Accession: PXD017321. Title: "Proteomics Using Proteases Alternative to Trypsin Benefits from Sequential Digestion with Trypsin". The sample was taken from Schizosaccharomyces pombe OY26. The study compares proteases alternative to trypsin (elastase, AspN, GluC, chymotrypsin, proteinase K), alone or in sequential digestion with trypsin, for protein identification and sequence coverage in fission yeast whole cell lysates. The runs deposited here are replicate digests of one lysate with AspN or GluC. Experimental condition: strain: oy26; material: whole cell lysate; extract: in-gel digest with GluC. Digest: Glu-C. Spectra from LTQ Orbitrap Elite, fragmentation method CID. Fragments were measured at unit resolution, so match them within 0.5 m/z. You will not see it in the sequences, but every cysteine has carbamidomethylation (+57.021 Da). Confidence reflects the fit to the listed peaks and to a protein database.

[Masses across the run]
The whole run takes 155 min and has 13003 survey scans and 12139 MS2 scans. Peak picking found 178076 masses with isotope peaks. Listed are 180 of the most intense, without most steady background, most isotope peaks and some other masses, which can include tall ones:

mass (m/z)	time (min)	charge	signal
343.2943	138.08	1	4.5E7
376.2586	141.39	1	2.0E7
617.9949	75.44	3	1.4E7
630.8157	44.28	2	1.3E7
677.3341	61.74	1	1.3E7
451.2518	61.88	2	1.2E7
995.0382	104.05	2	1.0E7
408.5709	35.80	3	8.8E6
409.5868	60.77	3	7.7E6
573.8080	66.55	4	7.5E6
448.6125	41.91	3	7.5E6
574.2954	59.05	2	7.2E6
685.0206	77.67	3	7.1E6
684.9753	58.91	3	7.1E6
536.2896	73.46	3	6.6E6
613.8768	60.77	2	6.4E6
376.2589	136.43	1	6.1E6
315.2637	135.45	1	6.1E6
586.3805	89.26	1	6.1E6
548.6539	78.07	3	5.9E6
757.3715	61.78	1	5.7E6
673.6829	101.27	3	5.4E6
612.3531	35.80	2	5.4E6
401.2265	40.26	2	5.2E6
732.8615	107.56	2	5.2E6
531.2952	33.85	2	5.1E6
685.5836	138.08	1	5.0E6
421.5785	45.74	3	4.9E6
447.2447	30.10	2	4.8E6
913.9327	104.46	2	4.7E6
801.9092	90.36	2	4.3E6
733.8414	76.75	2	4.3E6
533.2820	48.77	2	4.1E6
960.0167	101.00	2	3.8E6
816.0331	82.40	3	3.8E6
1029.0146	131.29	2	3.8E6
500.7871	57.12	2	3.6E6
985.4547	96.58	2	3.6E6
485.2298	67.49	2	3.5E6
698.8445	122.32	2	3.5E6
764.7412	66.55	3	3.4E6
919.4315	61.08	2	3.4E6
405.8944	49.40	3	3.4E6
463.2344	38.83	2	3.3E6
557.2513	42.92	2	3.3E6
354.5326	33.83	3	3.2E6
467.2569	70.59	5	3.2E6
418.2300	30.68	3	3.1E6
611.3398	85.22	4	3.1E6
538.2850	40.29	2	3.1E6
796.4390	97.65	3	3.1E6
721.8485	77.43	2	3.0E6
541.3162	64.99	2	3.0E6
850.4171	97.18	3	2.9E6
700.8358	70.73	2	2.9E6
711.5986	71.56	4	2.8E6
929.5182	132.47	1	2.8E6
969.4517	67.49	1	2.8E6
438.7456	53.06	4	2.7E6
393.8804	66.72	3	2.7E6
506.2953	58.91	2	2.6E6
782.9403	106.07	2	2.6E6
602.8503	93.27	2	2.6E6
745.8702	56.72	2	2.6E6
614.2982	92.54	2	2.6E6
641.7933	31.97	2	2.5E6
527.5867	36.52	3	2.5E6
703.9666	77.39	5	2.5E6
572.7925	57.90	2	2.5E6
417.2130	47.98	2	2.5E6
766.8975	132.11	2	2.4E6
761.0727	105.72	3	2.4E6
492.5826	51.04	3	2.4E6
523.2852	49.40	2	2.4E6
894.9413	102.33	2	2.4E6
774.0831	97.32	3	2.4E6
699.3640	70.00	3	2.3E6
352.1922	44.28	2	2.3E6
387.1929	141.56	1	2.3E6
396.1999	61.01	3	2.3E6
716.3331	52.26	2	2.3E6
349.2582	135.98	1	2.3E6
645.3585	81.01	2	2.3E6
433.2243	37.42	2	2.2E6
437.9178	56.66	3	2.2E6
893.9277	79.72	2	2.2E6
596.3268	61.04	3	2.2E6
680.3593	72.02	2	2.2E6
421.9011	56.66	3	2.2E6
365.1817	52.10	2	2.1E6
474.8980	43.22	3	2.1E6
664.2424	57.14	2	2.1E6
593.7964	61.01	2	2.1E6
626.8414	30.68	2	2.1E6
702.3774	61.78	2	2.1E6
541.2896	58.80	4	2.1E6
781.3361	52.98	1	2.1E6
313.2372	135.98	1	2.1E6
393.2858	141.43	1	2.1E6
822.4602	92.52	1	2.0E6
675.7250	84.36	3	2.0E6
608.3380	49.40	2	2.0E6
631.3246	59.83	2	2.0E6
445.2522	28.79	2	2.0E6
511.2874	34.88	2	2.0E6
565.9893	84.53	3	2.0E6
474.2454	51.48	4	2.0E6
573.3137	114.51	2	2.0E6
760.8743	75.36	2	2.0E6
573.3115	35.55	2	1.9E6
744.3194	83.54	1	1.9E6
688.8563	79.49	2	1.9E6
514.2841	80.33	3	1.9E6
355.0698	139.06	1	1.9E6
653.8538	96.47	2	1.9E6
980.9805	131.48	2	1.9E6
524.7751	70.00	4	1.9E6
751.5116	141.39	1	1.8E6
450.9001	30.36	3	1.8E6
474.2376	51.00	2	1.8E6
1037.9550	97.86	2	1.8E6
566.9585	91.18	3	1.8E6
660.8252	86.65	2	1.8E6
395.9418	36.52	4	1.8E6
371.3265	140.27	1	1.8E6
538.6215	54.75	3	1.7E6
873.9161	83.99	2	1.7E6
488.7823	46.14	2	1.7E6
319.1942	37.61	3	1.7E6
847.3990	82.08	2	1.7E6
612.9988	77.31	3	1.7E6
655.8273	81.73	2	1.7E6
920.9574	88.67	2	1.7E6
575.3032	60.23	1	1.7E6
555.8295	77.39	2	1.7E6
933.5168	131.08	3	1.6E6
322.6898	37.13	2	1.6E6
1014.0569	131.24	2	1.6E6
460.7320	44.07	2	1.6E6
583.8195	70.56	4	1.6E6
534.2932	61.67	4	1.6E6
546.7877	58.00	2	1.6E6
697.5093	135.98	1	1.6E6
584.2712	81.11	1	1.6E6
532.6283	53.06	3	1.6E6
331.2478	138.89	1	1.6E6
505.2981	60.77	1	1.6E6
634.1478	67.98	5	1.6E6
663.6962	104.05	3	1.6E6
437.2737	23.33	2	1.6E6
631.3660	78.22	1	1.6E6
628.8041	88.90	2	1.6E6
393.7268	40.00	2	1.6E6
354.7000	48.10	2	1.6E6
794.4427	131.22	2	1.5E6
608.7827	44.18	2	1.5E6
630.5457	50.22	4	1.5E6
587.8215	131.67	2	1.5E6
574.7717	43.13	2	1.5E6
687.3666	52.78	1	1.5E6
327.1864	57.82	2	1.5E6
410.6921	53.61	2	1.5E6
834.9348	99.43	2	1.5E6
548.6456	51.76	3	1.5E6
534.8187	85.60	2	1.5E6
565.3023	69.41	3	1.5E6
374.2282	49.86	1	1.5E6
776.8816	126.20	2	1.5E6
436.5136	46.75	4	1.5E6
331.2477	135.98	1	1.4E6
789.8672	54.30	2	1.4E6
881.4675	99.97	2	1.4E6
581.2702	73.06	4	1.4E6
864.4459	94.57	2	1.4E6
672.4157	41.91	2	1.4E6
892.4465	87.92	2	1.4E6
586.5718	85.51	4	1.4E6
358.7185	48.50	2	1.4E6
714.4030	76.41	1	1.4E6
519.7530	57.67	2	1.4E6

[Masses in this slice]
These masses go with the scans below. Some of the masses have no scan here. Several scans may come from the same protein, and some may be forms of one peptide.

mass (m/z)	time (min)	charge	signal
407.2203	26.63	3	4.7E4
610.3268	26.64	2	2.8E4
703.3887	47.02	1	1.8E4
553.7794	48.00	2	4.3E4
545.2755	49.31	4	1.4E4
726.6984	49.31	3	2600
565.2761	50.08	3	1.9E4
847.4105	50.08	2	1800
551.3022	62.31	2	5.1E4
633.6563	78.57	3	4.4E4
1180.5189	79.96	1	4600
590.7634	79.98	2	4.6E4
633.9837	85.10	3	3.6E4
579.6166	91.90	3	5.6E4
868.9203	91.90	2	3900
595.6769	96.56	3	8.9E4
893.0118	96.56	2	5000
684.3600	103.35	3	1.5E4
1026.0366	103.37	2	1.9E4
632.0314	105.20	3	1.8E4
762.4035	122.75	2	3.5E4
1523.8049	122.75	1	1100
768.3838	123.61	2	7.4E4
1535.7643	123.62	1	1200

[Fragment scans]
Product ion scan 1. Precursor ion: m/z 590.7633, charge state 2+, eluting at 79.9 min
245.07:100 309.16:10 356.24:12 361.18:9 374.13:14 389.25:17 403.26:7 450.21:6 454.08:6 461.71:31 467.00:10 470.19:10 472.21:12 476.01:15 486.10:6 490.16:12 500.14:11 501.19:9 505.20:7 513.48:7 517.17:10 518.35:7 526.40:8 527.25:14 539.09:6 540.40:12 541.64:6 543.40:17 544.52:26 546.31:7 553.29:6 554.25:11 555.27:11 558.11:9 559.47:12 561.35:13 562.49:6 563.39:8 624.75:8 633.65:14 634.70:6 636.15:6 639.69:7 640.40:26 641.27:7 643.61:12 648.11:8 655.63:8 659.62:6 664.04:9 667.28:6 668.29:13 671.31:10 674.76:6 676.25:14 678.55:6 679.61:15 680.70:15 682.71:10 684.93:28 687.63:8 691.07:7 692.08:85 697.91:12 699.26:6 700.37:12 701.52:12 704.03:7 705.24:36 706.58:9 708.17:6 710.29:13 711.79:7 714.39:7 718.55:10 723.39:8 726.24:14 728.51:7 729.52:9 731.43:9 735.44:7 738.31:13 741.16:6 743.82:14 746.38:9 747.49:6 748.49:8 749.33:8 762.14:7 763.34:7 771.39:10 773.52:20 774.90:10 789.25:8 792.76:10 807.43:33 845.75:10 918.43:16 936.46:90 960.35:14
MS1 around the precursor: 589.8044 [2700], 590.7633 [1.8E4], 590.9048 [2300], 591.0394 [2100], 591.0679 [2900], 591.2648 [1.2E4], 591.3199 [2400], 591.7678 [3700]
Likeliest peptide: YGPATVSMEPE [fairly confident, 95%]
Source protein: GMP synthase [glutamine-hydrolyzing] (gua2, Q9P772)
Annotation: 245.07 [y2+], 361.18 [a4+], 374.13 [y3+], 389.25 [b4+], 472.21 [b5-H2O+], 490.16 [b5+], 505.20 [y4+], 676.25 [b7+], 789.25 [b8-H2O+], 807.43 [b8+], 918.43 [b9-H2O+], 936.46 [b9+], 960.35 [y9+]

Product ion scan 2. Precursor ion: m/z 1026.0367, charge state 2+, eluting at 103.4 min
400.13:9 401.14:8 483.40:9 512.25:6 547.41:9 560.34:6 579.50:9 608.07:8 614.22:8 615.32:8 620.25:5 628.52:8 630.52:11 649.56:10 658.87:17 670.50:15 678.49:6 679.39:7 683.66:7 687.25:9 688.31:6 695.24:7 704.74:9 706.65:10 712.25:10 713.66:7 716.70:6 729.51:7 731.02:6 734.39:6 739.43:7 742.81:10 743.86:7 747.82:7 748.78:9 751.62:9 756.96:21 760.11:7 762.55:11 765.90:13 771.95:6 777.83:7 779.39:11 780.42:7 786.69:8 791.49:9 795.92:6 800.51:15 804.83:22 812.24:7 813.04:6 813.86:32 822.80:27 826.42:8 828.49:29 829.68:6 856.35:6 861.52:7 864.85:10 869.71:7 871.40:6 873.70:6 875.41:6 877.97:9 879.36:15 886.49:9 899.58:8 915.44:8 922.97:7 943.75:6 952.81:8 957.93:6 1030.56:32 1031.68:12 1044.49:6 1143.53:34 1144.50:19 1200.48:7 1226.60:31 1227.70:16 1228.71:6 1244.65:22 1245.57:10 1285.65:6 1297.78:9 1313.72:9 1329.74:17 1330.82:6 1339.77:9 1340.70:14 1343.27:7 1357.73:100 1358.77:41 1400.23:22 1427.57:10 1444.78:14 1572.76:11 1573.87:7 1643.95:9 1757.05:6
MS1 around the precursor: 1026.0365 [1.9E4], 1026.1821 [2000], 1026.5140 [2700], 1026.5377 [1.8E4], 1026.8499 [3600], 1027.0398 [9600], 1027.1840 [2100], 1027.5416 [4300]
Likeliest peptide: (ac)-TEKARTVSDLTISQAIFE [confident, 98%]
Source protein: 26S proteasome regulatory subunit rpn7 (rpn7, Q10335)
Annotation: 729.51 [b6+], 800.51 [a7+], 826.42 [y15++], 828.49 [b7+], 829.68 [b7+ isotope], 915.44 [b8+], 1030.56 [b9+], 1031.68 [b9+ isotope], 1143.53 [b10+], 1144.50 [b10+ isotope], 1226.60 [b11-H2O+], 1227.70 [b11-H2O+ isotope], 1244.65 [b11+], 1245.57 [b11+ isotope], 1329.74 [a12+], 1339.77 [b12-H2O+], 1340.70 [b12-NH3+], 1357.73 [b12+], 1358.77 [b12+ isotope], 1444.78 [b13+], 1572.76 [b14+], 1573.87 [b14+ isotope], 1643.95 [b15+], 1757.05 [b16+]

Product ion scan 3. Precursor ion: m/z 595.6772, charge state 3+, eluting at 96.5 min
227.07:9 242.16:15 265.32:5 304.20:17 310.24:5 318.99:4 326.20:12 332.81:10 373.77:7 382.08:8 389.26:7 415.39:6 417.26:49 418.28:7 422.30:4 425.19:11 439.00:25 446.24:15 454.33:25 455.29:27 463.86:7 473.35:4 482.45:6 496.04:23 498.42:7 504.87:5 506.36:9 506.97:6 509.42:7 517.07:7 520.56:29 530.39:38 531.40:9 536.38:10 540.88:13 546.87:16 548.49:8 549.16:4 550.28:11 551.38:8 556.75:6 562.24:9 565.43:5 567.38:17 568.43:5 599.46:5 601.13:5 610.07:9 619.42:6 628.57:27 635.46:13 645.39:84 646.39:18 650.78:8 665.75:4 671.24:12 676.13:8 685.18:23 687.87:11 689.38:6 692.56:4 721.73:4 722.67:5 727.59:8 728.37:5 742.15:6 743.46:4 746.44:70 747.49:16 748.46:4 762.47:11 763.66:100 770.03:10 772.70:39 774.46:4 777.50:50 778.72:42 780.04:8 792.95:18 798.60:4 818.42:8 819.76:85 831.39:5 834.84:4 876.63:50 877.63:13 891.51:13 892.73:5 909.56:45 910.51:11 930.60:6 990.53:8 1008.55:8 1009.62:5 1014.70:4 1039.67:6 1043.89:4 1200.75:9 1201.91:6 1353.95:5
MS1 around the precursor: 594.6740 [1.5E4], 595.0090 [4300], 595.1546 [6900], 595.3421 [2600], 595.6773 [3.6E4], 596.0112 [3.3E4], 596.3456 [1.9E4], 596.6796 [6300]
Likeliest peptide: LKPEVPIVYTDLIRE [confident, 99%]
Source protein: Probable phosphatase C1687.21 (SPAC1687.21, O94461)
Annotation: 242.16 [b2+], 304.20 [y2+], 332.81 [b6++], 373.77 [y6++], 389.26 [b7++], 417.26 [y3+], 418.28 [y3+ isotope], 439.00 [b8++], 446.24 [y7-H2O++], 455.29 [y7++], 504.87 [y8++], 520.56 [b9++], 530.39 [y4+], 531.40 [y4+ isotope], 546.87 [b14+++], 550.28 [b5-NH3+], 567.38 [b5+], 568.43 [b5+ isotope], 610.07 [y10++], 619.42 [b11-H2O++], 628.57 [b11++], 645.39 [y5+], 685.18 [b12++], 746.44 [y6+], 747.49 [y6+ isotope], 763.66 [y13-H2O++], 772.70 [y13++], 777.50 [b7+], 819.76 [b14++], 876.63 [b8+], 877.63 [b8+ isotope], 891.51 [y7-H2O+], 909.56 [y7+], 910.51 [y7+ isotope], 990.53 [y8-H2O+], 1008.55 [y8+], 1009.62 [y8+ isotope], 1039.67 [b9+]

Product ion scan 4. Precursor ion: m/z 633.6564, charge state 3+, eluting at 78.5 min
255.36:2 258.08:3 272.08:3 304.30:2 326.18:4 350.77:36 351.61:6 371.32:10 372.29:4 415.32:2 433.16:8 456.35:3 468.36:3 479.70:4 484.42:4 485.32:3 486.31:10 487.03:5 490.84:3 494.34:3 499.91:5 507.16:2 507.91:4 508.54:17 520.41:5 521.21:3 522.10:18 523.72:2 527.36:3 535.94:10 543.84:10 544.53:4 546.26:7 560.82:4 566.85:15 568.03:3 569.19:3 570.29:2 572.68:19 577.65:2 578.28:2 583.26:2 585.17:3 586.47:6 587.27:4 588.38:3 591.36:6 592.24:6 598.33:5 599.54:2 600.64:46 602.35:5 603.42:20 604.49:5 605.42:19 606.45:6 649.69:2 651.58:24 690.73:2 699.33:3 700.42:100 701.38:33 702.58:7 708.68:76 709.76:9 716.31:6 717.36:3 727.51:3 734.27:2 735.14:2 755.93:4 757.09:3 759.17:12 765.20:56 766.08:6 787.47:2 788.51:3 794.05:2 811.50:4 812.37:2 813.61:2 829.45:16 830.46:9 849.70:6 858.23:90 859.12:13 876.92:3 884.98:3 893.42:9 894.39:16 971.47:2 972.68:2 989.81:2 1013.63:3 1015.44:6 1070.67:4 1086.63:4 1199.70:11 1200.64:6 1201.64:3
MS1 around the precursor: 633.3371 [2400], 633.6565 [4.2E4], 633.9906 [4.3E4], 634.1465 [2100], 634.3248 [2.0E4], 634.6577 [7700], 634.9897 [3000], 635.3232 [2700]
Likeliest peptide: IAWLNGRCVEPGIERE [confident, 99%]
Source protein: GMP synthase [glutamine-hydrolyzing] (gua2, Q9P772)
Annotation: 304.30 [y2+], 350.77 [y6++], 371.32 [b3+], 484.42 [b4+], 486.31 [b8++], 535.94 [b9++ or y9-H2O++], 572.68 [y14+++], 598.33 [b5+], 600.64 [b10++], 603.42 [y5+], 604.49 [y5+ isotope], 651.58 [y11++], 700.42 [y6+], 701.38 [y6+ isotope], 708.68 [y12++], 765.20 [y13++], 829.45 [y7+], 830.46 [y7+ isotope], 858.23 [y14++], 893.42 [y15++], 971.47 [b8+], 1070.67 [b9+], 1199.70 [b10+], 1200.64 [b10+ isotope]

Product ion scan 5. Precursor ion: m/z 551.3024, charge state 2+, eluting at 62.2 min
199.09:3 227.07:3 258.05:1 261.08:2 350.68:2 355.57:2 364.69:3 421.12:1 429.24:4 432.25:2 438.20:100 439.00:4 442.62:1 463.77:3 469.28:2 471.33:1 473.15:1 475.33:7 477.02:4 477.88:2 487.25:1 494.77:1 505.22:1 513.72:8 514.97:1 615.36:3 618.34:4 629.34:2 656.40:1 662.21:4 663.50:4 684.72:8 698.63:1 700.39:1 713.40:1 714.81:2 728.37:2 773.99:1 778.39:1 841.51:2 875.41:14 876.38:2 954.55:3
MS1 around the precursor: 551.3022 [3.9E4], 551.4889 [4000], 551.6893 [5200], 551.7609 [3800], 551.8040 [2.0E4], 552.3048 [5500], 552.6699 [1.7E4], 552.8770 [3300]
Likeliest peptide: LLPCTQKIE [confident, 99%]
Source protein: GMP synthase [glutamine-hydrolyzing] (gua2, Q9P772)
Annotation: 199.09 [a2+], 227.07 [b2+], 429.24 [y7-H2O++], 438.20 [y7++], 618.34 [y5+], 713.40 [b6+], 841.51 [b7+], 875.41 [y7+], 876.38 [y7+ isotope], 954.55 [b8+]

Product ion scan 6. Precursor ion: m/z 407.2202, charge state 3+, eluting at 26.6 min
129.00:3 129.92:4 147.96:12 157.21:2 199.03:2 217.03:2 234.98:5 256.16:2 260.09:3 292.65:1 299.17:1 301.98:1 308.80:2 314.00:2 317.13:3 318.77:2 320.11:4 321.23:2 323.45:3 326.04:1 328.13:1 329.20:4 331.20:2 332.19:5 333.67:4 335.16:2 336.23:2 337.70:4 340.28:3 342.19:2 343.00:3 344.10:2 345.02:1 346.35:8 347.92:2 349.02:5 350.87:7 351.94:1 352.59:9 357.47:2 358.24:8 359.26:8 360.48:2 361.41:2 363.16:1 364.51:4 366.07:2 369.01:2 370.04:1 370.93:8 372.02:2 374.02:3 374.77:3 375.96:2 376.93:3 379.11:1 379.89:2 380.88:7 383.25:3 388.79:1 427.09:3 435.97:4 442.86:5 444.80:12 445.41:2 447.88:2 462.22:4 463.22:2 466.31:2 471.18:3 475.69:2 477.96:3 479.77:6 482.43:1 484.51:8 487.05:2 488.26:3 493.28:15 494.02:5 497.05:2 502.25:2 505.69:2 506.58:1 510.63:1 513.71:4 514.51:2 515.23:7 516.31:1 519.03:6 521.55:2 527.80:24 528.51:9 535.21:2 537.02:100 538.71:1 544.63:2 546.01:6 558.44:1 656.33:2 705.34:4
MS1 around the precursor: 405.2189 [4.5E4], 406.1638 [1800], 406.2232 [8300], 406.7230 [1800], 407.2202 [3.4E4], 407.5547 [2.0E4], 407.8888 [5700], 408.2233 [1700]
Likeliest peptide: RVMKGKTSPSE [confident, 99%]
Source protein: Probable cysteine--tRNA ligase (SPAC29E6.06c, Q09860)
Annotation: 147.96 [y1+], 234.98 [y2+], 256.16 [b2+], 332.19 [y3+], 444.80 [b8++], 493.28 [b9++], 515.23 [b4+], 516.31 [b4+ isotope], 527.80 [b10-H2O++], 537.02 [b10++], 705.34 [y7+]

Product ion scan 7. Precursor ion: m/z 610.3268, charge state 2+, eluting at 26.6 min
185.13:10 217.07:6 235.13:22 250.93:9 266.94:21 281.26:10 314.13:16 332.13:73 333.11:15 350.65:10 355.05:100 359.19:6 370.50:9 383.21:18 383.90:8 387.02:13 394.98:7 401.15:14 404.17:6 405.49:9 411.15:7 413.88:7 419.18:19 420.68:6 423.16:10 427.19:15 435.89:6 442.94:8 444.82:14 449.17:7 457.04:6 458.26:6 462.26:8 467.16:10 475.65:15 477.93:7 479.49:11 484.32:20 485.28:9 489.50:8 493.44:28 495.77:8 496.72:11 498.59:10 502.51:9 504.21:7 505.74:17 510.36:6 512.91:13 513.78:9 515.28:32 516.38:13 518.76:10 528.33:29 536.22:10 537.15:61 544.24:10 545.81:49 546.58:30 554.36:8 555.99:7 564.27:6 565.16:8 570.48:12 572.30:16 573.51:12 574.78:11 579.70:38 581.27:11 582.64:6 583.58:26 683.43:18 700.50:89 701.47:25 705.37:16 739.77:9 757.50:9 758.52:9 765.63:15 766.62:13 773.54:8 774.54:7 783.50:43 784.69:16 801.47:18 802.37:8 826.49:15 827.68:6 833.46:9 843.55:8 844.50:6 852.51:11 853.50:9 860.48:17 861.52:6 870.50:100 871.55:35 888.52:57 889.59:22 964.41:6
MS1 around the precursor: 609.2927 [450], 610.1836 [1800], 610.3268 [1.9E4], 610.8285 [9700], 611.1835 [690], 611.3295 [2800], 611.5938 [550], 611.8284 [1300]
Same neutral mass as scan 6, at another charge and at about the same time. The peaks in common include that scan's b4+, y2+, y3+ and y7+.
Likeliest peptide: RVMKGKTSPSE [confident, 99%]
Source protein: Probable cysteine--tRNA ligase (SPAC29E6.06c, Q09860)
Annotation: 217.07 [y2-H2O+], 235.13 [y2+], 314.13 [y3-H2O+], 332.13 [y3+], 359.19 [a3+], 419.18 [y4+], 515.28 [b4+], 516.38 [b4+ isotope], 554.36 [b5-H2O+], 572.30 [b5+], 683.43 [b6-NH3+], 700.50 [b6+], 701.47 [b6+ isotope], 705.37 [y7+], 783.50 [b7-H2O+], 784.69 [b7-H2O+ isotope], 801.47 [b7+], 802.37 [b7+ isotope], 833.46 [y8+], 870.50 [b8-H2O+], 871.55 [b8-H2O+ isotope], 888.52 [b8+], 889.59 [b8+ isotope], 964.41 [y9+]

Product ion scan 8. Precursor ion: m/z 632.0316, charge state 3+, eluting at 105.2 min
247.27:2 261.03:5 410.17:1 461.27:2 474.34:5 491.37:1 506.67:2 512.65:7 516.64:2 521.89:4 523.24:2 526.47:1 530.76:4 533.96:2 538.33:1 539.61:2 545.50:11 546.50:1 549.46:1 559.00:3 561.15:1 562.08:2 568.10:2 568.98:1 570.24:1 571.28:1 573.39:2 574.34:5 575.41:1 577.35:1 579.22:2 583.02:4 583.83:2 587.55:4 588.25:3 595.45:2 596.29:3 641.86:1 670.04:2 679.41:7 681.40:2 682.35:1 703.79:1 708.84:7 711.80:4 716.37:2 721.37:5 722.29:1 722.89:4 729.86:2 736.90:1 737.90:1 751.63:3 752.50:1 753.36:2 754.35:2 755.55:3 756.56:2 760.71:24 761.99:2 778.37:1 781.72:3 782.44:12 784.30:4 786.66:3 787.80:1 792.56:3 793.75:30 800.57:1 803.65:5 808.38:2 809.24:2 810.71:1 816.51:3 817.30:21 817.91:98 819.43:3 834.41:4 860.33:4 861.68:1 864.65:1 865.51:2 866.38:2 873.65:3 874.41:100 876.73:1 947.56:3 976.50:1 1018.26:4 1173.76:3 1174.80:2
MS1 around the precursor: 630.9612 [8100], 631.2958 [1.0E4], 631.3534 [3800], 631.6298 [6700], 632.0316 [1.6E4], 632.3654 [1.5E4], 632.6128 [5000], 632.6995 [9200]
Likeliest peptide: VTHTPLGLQLIKNFAIE [fairly confident, 90%]
Source protein: GMP synthase [glutamine-hydrolyzing] (gua2, Q9P772)
Annotation: 261.03 [y2+], 530.76 [b10++], 545.50 [b15+++], 587.55 [b11++], 721.37 [y6+], 722.29 [y6+ isotope], 782.44 [b14++], 816.51 [y7-H2O+], 817.91 [b15++], 819.43 [b8+], 834.41 [y7+], 874.41 [b16++], 1173.76 [b11+], 1174.80 [b11+ isotope]

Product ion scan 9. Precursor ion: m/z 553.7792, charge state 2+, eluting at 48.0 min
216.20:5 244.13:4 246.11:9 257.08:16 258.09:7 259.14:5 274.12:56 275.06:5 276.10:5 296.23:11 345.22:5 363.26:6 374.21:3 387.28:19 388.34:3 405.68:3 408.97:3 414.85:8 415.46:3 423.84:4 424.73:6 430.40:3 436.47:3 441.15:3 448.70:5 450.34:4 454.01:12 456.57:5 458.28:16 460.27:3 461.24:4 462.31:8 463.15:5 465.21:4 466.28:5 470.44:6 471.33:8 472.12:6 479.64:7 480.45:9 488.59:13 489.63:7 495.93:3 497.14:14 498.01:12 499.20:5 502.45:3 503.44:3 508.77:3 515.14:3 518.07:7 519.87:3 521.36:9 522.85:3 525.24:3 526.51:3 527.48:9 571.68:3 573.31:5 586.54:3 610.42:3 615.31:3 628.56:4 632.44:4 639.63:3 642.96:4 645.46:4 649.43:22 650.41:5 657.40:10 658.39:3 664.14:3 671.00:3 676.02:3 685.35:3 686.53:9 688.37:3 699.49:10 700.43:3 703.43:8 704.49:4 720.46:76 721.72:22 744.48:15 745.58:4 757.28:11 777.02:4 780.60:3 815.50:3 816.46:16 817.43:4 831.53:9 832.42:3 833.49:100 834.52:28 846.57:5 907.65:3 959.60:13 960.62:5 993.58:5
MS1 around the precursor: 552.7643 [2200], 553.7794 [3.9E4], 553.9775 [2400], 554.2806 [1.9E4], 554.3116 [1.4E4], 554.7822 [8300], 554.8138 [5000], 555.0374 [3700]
Likeliest peptide: LCIAKASSQE [confident, 99%]
Source protein: Probable cysteine--tRNA ligase (SPAC29E6.06c, Q09860)
Annotation: 246.11 [a2+], 274.12 [b2+], 345.22 [y3-H2O+], 363.26 [y3+], 387.28 [b3+], 388.34 [b3+ isotope], 430.40 [a4+], 450.34 [y4+], 458.28 [b4+], 480.45 [b9++], 521.36 [y5+], 649.43 [y6+], 650.41 [y6+ isotope], 657.40 [b6+], 658.39 [b6+ isotope], 703.43 [y7-NH3+], 704.49 [y7-NH3+ isotope], 720.46 [y7+], 744.48 [b7+], 745.58 [b7+ isotope], 815.50 [y8-H2O+], 816.46 [y8-NH3+], 817.43 [y8-NH3+ isotope], 831.53 [b8+], 832.42 [b8+ isotope], 833.49 [y8+], 834.52 [y8+ isotope], 959.60 [b9+], 960.62 [b9+ isotope], 993.58 [y9+]

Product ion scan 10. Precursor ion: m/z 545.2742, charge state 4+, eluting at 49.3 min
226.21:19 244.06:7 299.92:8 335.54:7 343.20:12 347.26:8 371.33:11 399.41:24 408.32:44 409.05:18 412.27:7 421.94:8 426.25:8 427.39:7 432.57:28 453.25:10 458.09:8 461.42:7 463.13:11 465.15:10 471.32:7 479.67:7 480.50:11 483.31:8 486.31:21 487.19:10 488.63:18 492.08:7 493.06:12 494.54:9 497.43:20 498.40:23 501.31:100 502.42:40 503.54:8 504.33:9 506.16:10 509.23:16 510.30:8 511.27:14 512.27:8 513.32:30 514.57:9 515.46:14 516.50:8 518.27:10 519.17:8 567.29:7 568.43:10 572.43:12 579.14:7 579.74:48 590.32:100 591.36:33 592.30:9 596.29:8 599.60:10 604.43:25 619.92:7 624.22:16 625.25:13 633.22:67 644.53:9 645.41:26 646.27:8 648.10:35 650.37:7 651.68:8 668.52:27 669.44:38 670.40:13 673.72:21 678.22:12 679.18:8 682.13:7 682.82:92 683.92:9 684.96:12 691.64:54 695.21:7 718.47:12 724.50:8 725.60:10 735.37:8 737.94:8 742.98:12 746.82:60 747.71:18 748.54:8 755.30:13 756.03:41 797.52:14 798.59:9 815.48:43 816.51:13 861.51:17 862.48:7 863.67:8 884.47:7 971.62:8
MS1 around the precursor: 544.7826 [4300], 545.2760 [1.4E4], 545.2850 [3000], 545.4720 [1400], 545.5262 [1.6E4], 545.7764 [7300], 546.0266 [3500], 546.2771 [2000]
Likeliest peptide: (ac)-STRNPAQSHWGVPKGQRTE [confident, 99%]
Source protein: Probable cysteine--tRNA ligase (SPAC29E6.06c, Q09860)
Annotation: 299.92 [b5++], 408.32 [y7++], 483.31 [b4-H2O+], 486.31 [y9++], 501.31 [b4+], 502.42 [b4+ isotope], 511.27 [b9++], 579.74 [y10++], 590.32 [y5+], 591.36 [y5+ isotope], 604.43 [b10++], 633.22 [b11++], 648.10 [y11++], 669.44 [b6+], 670.40 [b6+ isotope], 682.82 [b12++], 691.64 [y12++], 718.47 [y6+], 797.52 [b7+ or y7-H2O+], 815.48 [y7+], 816.51 [y7+ isotope], 884.47 [b8+], 971.62 [y9+]

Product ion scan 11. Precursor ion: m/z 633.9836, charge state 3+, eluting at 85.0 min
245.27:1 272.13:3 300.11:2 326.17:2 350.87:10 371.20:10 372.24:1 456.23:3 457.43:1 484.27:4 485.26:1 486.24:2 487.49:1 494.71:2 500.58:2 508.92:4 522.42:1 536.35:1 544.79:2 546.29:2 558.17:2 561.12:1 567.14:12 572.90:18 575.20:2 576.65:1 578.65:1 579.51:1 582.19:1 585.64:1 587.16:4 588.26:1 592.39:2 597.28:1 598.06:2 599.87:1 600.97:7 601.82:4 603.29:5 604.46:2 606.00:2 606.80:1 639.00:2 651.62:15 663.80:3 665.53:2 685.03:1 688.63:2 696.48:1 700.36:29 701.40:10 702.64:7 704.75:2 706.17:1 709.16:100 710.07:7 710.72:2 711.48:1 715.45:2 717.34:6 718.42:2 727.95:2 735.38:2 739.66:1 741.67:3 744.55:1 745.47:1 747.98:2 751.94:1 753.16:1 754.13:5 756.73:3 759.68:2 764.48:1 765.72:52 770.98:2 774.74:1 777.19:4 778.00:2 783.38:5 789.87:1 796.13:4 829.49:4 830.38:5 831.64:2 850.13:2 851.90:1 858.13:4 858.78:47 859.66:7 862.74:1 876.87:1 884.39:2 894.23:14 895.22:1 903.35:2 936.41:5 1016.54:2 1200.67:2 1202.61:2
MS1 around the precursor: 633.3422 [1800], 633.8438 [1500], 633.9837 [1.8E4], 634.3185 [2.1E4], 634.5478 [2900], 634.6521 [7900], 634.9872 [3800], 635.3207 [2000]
Against scan 4, the neutral mass is about 0.98 Da heavier. Recurring here: that scan's b10++, y5+, y6+, y6++, y7+, y11++, y12++ and y14+++.
Likeliest peptide: IAWLN(deam)GRCVEPGIERE [fairly confident, 90%]
Source protein: GMP synthase [glutamine-hydrolyzing] (gua2, Q9P772)
Annotation: 350.87 [y6++], 371.20 [b3+], 372.24 [b3+ isotope], 484.27 [b4+], 485.26 [b4+ isotope], 544.79 [y9++], 572.90 [y14+++], 600.97 [b10++], 603.29 [y5+], 604.46 [y5+ isotope], 651.62 [y11++], 700.36 [y6+], 701.40 [y6+ isotope], 709.16 [y12++], 765.72 [y13++], 829.49 [y7+], 858.78 [y14++], 894.23 [y15++], 1200.67 [b10+]

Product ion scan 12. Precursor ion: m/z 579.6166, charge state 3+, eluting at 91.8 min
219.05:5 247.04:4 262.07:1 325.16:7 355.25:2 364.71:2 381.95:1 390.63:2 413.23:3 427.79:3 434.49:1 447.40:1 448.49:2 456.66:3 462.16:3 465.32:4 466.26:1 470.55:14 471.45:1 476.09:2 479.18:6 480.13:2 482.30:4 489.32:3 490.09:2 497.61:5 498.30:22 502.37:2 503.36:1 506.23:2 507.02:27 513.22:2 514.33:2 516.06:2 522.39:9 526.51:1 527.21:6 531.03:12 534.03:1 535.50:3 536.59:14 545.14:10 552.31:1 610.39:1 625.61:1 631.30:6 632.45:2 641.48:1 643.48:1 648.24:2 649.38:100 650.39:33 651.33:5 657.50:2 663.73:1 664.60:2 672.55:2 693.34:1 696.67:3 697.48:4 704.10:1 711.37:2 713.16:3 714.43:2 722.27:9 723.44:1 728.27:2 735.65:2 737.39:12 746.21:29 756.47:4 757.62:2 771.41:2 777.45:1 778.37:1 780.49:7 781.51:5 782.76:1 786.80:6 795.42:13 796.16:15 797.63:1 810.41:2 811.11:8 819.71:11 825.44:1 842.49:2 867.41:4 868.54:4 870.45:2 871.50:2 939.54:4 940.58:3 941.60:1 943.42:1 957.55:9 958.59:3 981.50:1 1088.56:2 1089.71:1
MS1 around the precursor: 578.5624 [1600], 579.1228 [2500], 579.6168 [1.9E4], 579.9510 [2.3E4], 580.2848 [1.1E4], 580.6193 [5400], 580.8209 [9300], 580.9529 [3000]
Likeliest peptide: VFKSFFNSMPKEFE [confident, 99%]
Source protein: GMP synthase [glutamine-hydrolyzing] (gua2, Q9P772)
Annotation: 470.55 [b8-H2O++], 531.03 [b13+++], 545.14 [b9++], 631.30 [y5-H2O+], 632.45 [y5-H2O+ isotope], 649.38 [y5+], 650.39 [y5+ isotope], 722.27 [b12++], 746.21 [y12++], 756.47 [b6+], 757.62 [b6+ isotope], 780.49 [y6+], 781.51 [y6+ isotope], 795.42 [b13++], 819.71 [y13++], 867.41 [y7+], 870.45 [b7+], 939.54 [b8-H2O+], 957.55 [b8+], 958.59 [b8+ isotope], 1088.56 [b9+], 1089.71 [b9+ isotope]

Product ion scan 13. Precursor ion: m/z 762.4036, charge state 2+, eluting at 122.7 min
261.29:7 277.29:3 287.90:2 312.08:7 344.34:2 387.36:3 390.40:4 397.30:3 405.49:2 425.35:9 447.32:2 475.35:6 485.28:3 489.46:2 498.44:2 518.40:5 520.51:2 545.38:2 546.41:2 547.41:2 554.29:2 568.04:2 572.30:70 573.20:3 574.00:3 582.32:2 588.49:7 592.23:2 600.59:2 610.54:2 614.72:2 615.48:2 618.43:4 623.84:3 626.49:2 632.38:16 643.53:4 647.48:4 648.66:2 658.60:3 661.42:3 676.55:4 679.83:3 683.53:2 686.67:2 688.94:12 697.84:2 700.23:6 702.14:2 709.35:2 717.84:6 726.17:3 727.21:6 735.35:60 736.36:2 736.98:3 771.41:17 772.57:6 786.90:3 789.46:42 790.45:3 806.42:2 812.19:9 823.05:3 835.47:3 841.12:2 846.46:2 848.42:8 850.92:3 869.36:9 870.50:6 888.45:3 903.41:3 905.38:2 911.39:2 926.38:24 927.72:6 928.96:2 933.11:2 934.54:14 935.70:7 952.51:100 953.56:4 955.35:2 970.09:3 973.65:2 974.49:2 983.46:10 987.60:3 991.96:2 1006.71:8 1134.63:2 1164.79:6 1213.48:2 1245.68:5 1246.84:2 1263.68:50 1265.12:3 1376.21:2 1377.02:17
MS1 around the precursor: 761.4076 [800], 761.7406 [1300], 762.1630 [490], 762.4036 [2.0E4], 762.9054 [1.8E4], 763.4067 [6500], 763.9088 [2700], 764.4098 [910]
Likeliest peptide: YLLQGTLYPDVIE [confident, 99%]
Source protein: GMP synthase [glutamine-hydrolyzing] (gua2, Q9P772)
Annotation: 261.29 [y2+], 277.29 [b2+], 390.40 [b3+], 475.35 [y4+], 518.40 [b4+], 572.30 [y5+], 573.20 [y5+ isotope], 735.35 [y6+], 736.36 [y6+ isotope], 771.41 [b7-H2O+], 789.46 [b7+], 790.45 [b7+ isotope], 848.42 [y7+], 934.54 [b8-H2O+], 935.70 [b8-H2O+ isotope], 952.51 [b8+], 953.56 [b8+ isotope], 1245.68 [b11-H2O+], 1246.84 [b11-H2O+ isotope], 1263.68 [b11+]

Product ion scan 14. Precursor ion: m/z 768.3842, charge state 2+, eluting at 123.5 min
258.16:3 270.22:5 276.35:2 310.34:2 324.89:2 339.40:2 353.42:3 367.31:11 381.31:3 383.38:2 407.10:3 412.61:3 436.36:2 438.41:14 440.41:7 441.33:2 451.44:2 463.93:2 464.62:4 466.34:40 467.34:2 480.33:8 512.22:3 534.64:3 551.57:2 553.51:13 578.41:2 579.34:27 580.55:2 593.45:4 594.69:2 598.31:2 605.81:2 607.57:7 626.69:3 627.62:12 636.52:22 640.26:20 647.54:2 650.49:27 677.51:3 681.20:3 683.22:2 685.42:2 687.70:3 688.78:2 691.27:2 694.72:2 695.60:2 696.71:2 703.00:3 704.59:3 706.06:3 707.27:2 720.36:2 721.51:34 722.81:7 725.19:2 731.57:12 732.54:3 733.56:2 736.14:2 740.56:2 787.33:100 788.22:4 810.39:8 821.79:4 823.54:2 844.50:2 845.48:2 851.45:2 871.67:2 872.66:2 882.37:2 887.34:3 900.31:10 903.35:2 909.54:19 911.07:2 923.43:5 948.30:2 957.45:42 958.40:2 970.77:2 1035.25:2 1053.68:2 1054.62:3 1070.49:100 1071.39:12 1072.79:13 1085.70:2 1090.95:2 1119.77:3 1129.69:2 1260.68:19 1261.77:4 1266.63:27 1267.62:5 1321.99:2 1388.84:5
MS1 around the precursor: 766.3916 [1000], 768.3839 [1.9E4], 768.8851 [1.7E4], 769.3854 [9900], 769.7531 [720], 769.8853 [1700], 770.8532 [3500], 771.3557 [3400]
Likeliest peptide: LGVPVLGICYGMQE [confident, 99%]
Source protein: GMP synthase [glutamine-hydrolyzing] (gua2, Q9P772)
Annotation: 258.16 [y2-H2O+], 270.22 [b3+], 367.31 [b4+], 407.10 [y3+], 438.41 [a5+], 466.34 [b5+], 467.34 [b5+ isotope], 579.34 [b6+], 636.52 [b7+], 721.51 [a8+], 731.57 [b8-H2O+], 732.54 [b8-H2O+ isotope], 787.33 [y6+], 788.22 [y6+ isotope], 882.37 [y7-H2O+], 900.31 [y7+], 909.54 [b9+], 957.45 [y8+], 958.40 [y8+ isotope], 1054.62 [b10-H2O+], 1070.49 [y9+], 1071.39 [y9+ isotope], 1072.79 [b10+], 1129.69 [b11+], 1260.68 [b12+], 1261.77 [b12+ isotope], 1266.63 [y11+], 1267.62 [y11+ isotope], 1388.84 [b13+]

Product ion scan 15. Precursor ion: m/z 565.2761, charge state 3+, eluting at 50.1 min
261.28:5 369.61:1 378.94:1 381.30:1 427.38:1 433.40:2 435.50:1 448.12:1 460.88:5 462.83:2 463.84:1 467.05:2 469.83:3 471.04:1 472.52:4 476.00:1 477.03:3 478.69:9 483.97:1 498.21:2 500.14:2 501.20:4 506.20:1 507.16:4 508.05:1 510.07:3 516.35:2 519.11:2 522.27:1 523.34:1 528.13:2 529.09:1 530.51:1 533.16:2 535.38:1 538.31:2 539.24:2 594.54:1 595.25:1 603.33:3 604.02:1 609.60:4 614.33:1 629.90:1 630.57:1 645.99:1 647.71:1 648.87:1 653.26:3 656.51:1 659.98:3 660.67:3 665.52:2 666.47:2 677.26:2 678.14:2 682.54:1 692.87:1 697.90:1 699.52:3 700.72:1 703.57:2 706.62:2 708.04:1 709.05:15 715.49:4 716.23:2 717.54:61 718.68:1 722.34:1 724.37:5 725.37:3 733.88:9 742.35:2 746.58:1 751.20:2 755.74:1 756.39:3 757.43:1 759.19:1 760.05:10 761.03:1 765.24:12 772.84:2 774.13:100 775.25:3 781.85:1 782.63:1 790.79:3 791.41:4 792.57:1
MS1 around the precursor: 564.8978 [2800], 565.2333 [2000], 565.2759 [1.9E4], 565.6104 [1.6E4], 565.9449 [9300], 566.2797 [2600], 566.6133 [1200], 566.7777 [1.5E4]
Likeliest peptide: LDGRQEGPVQHSEIE [confident, 99%]
Source protein: Probable ubiquitin carboxyl-terminal hydrolase 1 (uch1, Q10171)
Annotation: 261.28 [y2+], 469.83 [y8++], 478.69 [b13+++], 699.52 [b6+], 717.54 [b13++], 742.35 [y6+], 756.39 [b7+], 757.43 [b7+ isotope], 765.24 [b14-H2O++], 774.13 [b14++]

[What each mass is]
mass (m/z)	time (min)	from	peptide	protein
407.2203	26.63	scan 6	RVMKGKTSPSE	SPAC29E6.06c
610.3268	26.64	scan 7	RVMKGKTSPSE	SPAC29E6.06c
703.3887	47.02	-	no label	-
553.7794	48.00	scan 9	LCIAKASSQE	SPAC29E6.06c
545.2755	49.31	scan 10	(ac)-STRNPAQSHWGVPKGQRTE	SPAC29E6.06c
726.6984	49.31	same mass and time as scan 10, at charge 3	(ac)-STRNPAQSHWGVPKGQRTE	SPAC29E6.06c
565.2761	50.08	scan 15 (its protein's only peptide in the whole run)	LDGRQEGPVQHSEIE	uch1 (rests on one peptide)
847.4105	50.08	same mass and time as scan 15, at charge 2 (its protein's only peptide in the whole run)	LDGRQEGPVQHSEIE	uch1 (rests on one peptide)
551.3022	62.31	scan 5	LLPCTQKIE	gua2
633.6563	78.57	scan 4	IAWLNGRCVEPGIERE	gua2
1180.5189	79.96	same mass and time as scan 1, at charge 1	YGPATVSMEPE	gua2
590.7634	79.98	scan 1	YGPATVSMEPE	gua2
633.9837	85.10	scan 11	IAWLN(deam)GRCVEPGIERE	gua2
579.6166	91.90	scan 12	VFKSFFNSMPKEFE	gua2
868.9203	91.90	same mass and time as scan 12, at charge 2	VFKSFFNSMPKEFE	gua2
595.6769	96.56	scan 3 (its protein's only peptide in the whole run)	LKPEVPIVYTDLIRE	SPAC1687.21 (rests on one peptide)
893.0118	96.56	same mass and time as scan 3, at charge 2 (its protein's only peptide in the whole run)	LKPEVPIVYTDLIRE	SPAC1687.21 (rests on one peptide)
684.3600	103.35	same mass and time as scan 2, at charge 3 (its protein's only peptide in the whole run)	(ac)-TEKARTVSDLTISQAIFE	rpn7 (rests on one peptide)
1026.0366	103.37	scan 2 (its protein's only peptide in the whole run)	(ac)-TEKARTVSDLTISQAIFE	rpn7 (rests on one peptide)
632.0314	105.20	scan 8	VTHTPLGLQLIKNFAIE	gua2
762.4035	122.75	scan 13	YLLQGTLYPDVIE	gua2
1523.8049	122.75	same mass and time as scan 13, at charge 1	YLLQGTLYPDVIE	gua2
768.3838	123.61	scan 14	LGVPVLGICYGMQE	gua2
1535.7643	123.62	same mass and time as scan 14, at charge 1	LGVPVLGICYGMQE	gua2

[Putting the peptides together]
- Scans 1, 4, 5, 8, 11, 12, 13 and 14: 7 peptides of GMP synthase [glutamine-hydrolyzing] (gua2, Q9P772). These scans cover residues 47-55, 88-128, 133-146, 192-208 and 345-357 of its 539 residues.
- Scans 6, 7, 9 and 10: 3 peptides of Probable cysteine--tRNA ligase (SPAC29E6.06c, Q09860). These scans cover residues 2-20, 604-613 and 683-693 of its 754 residues.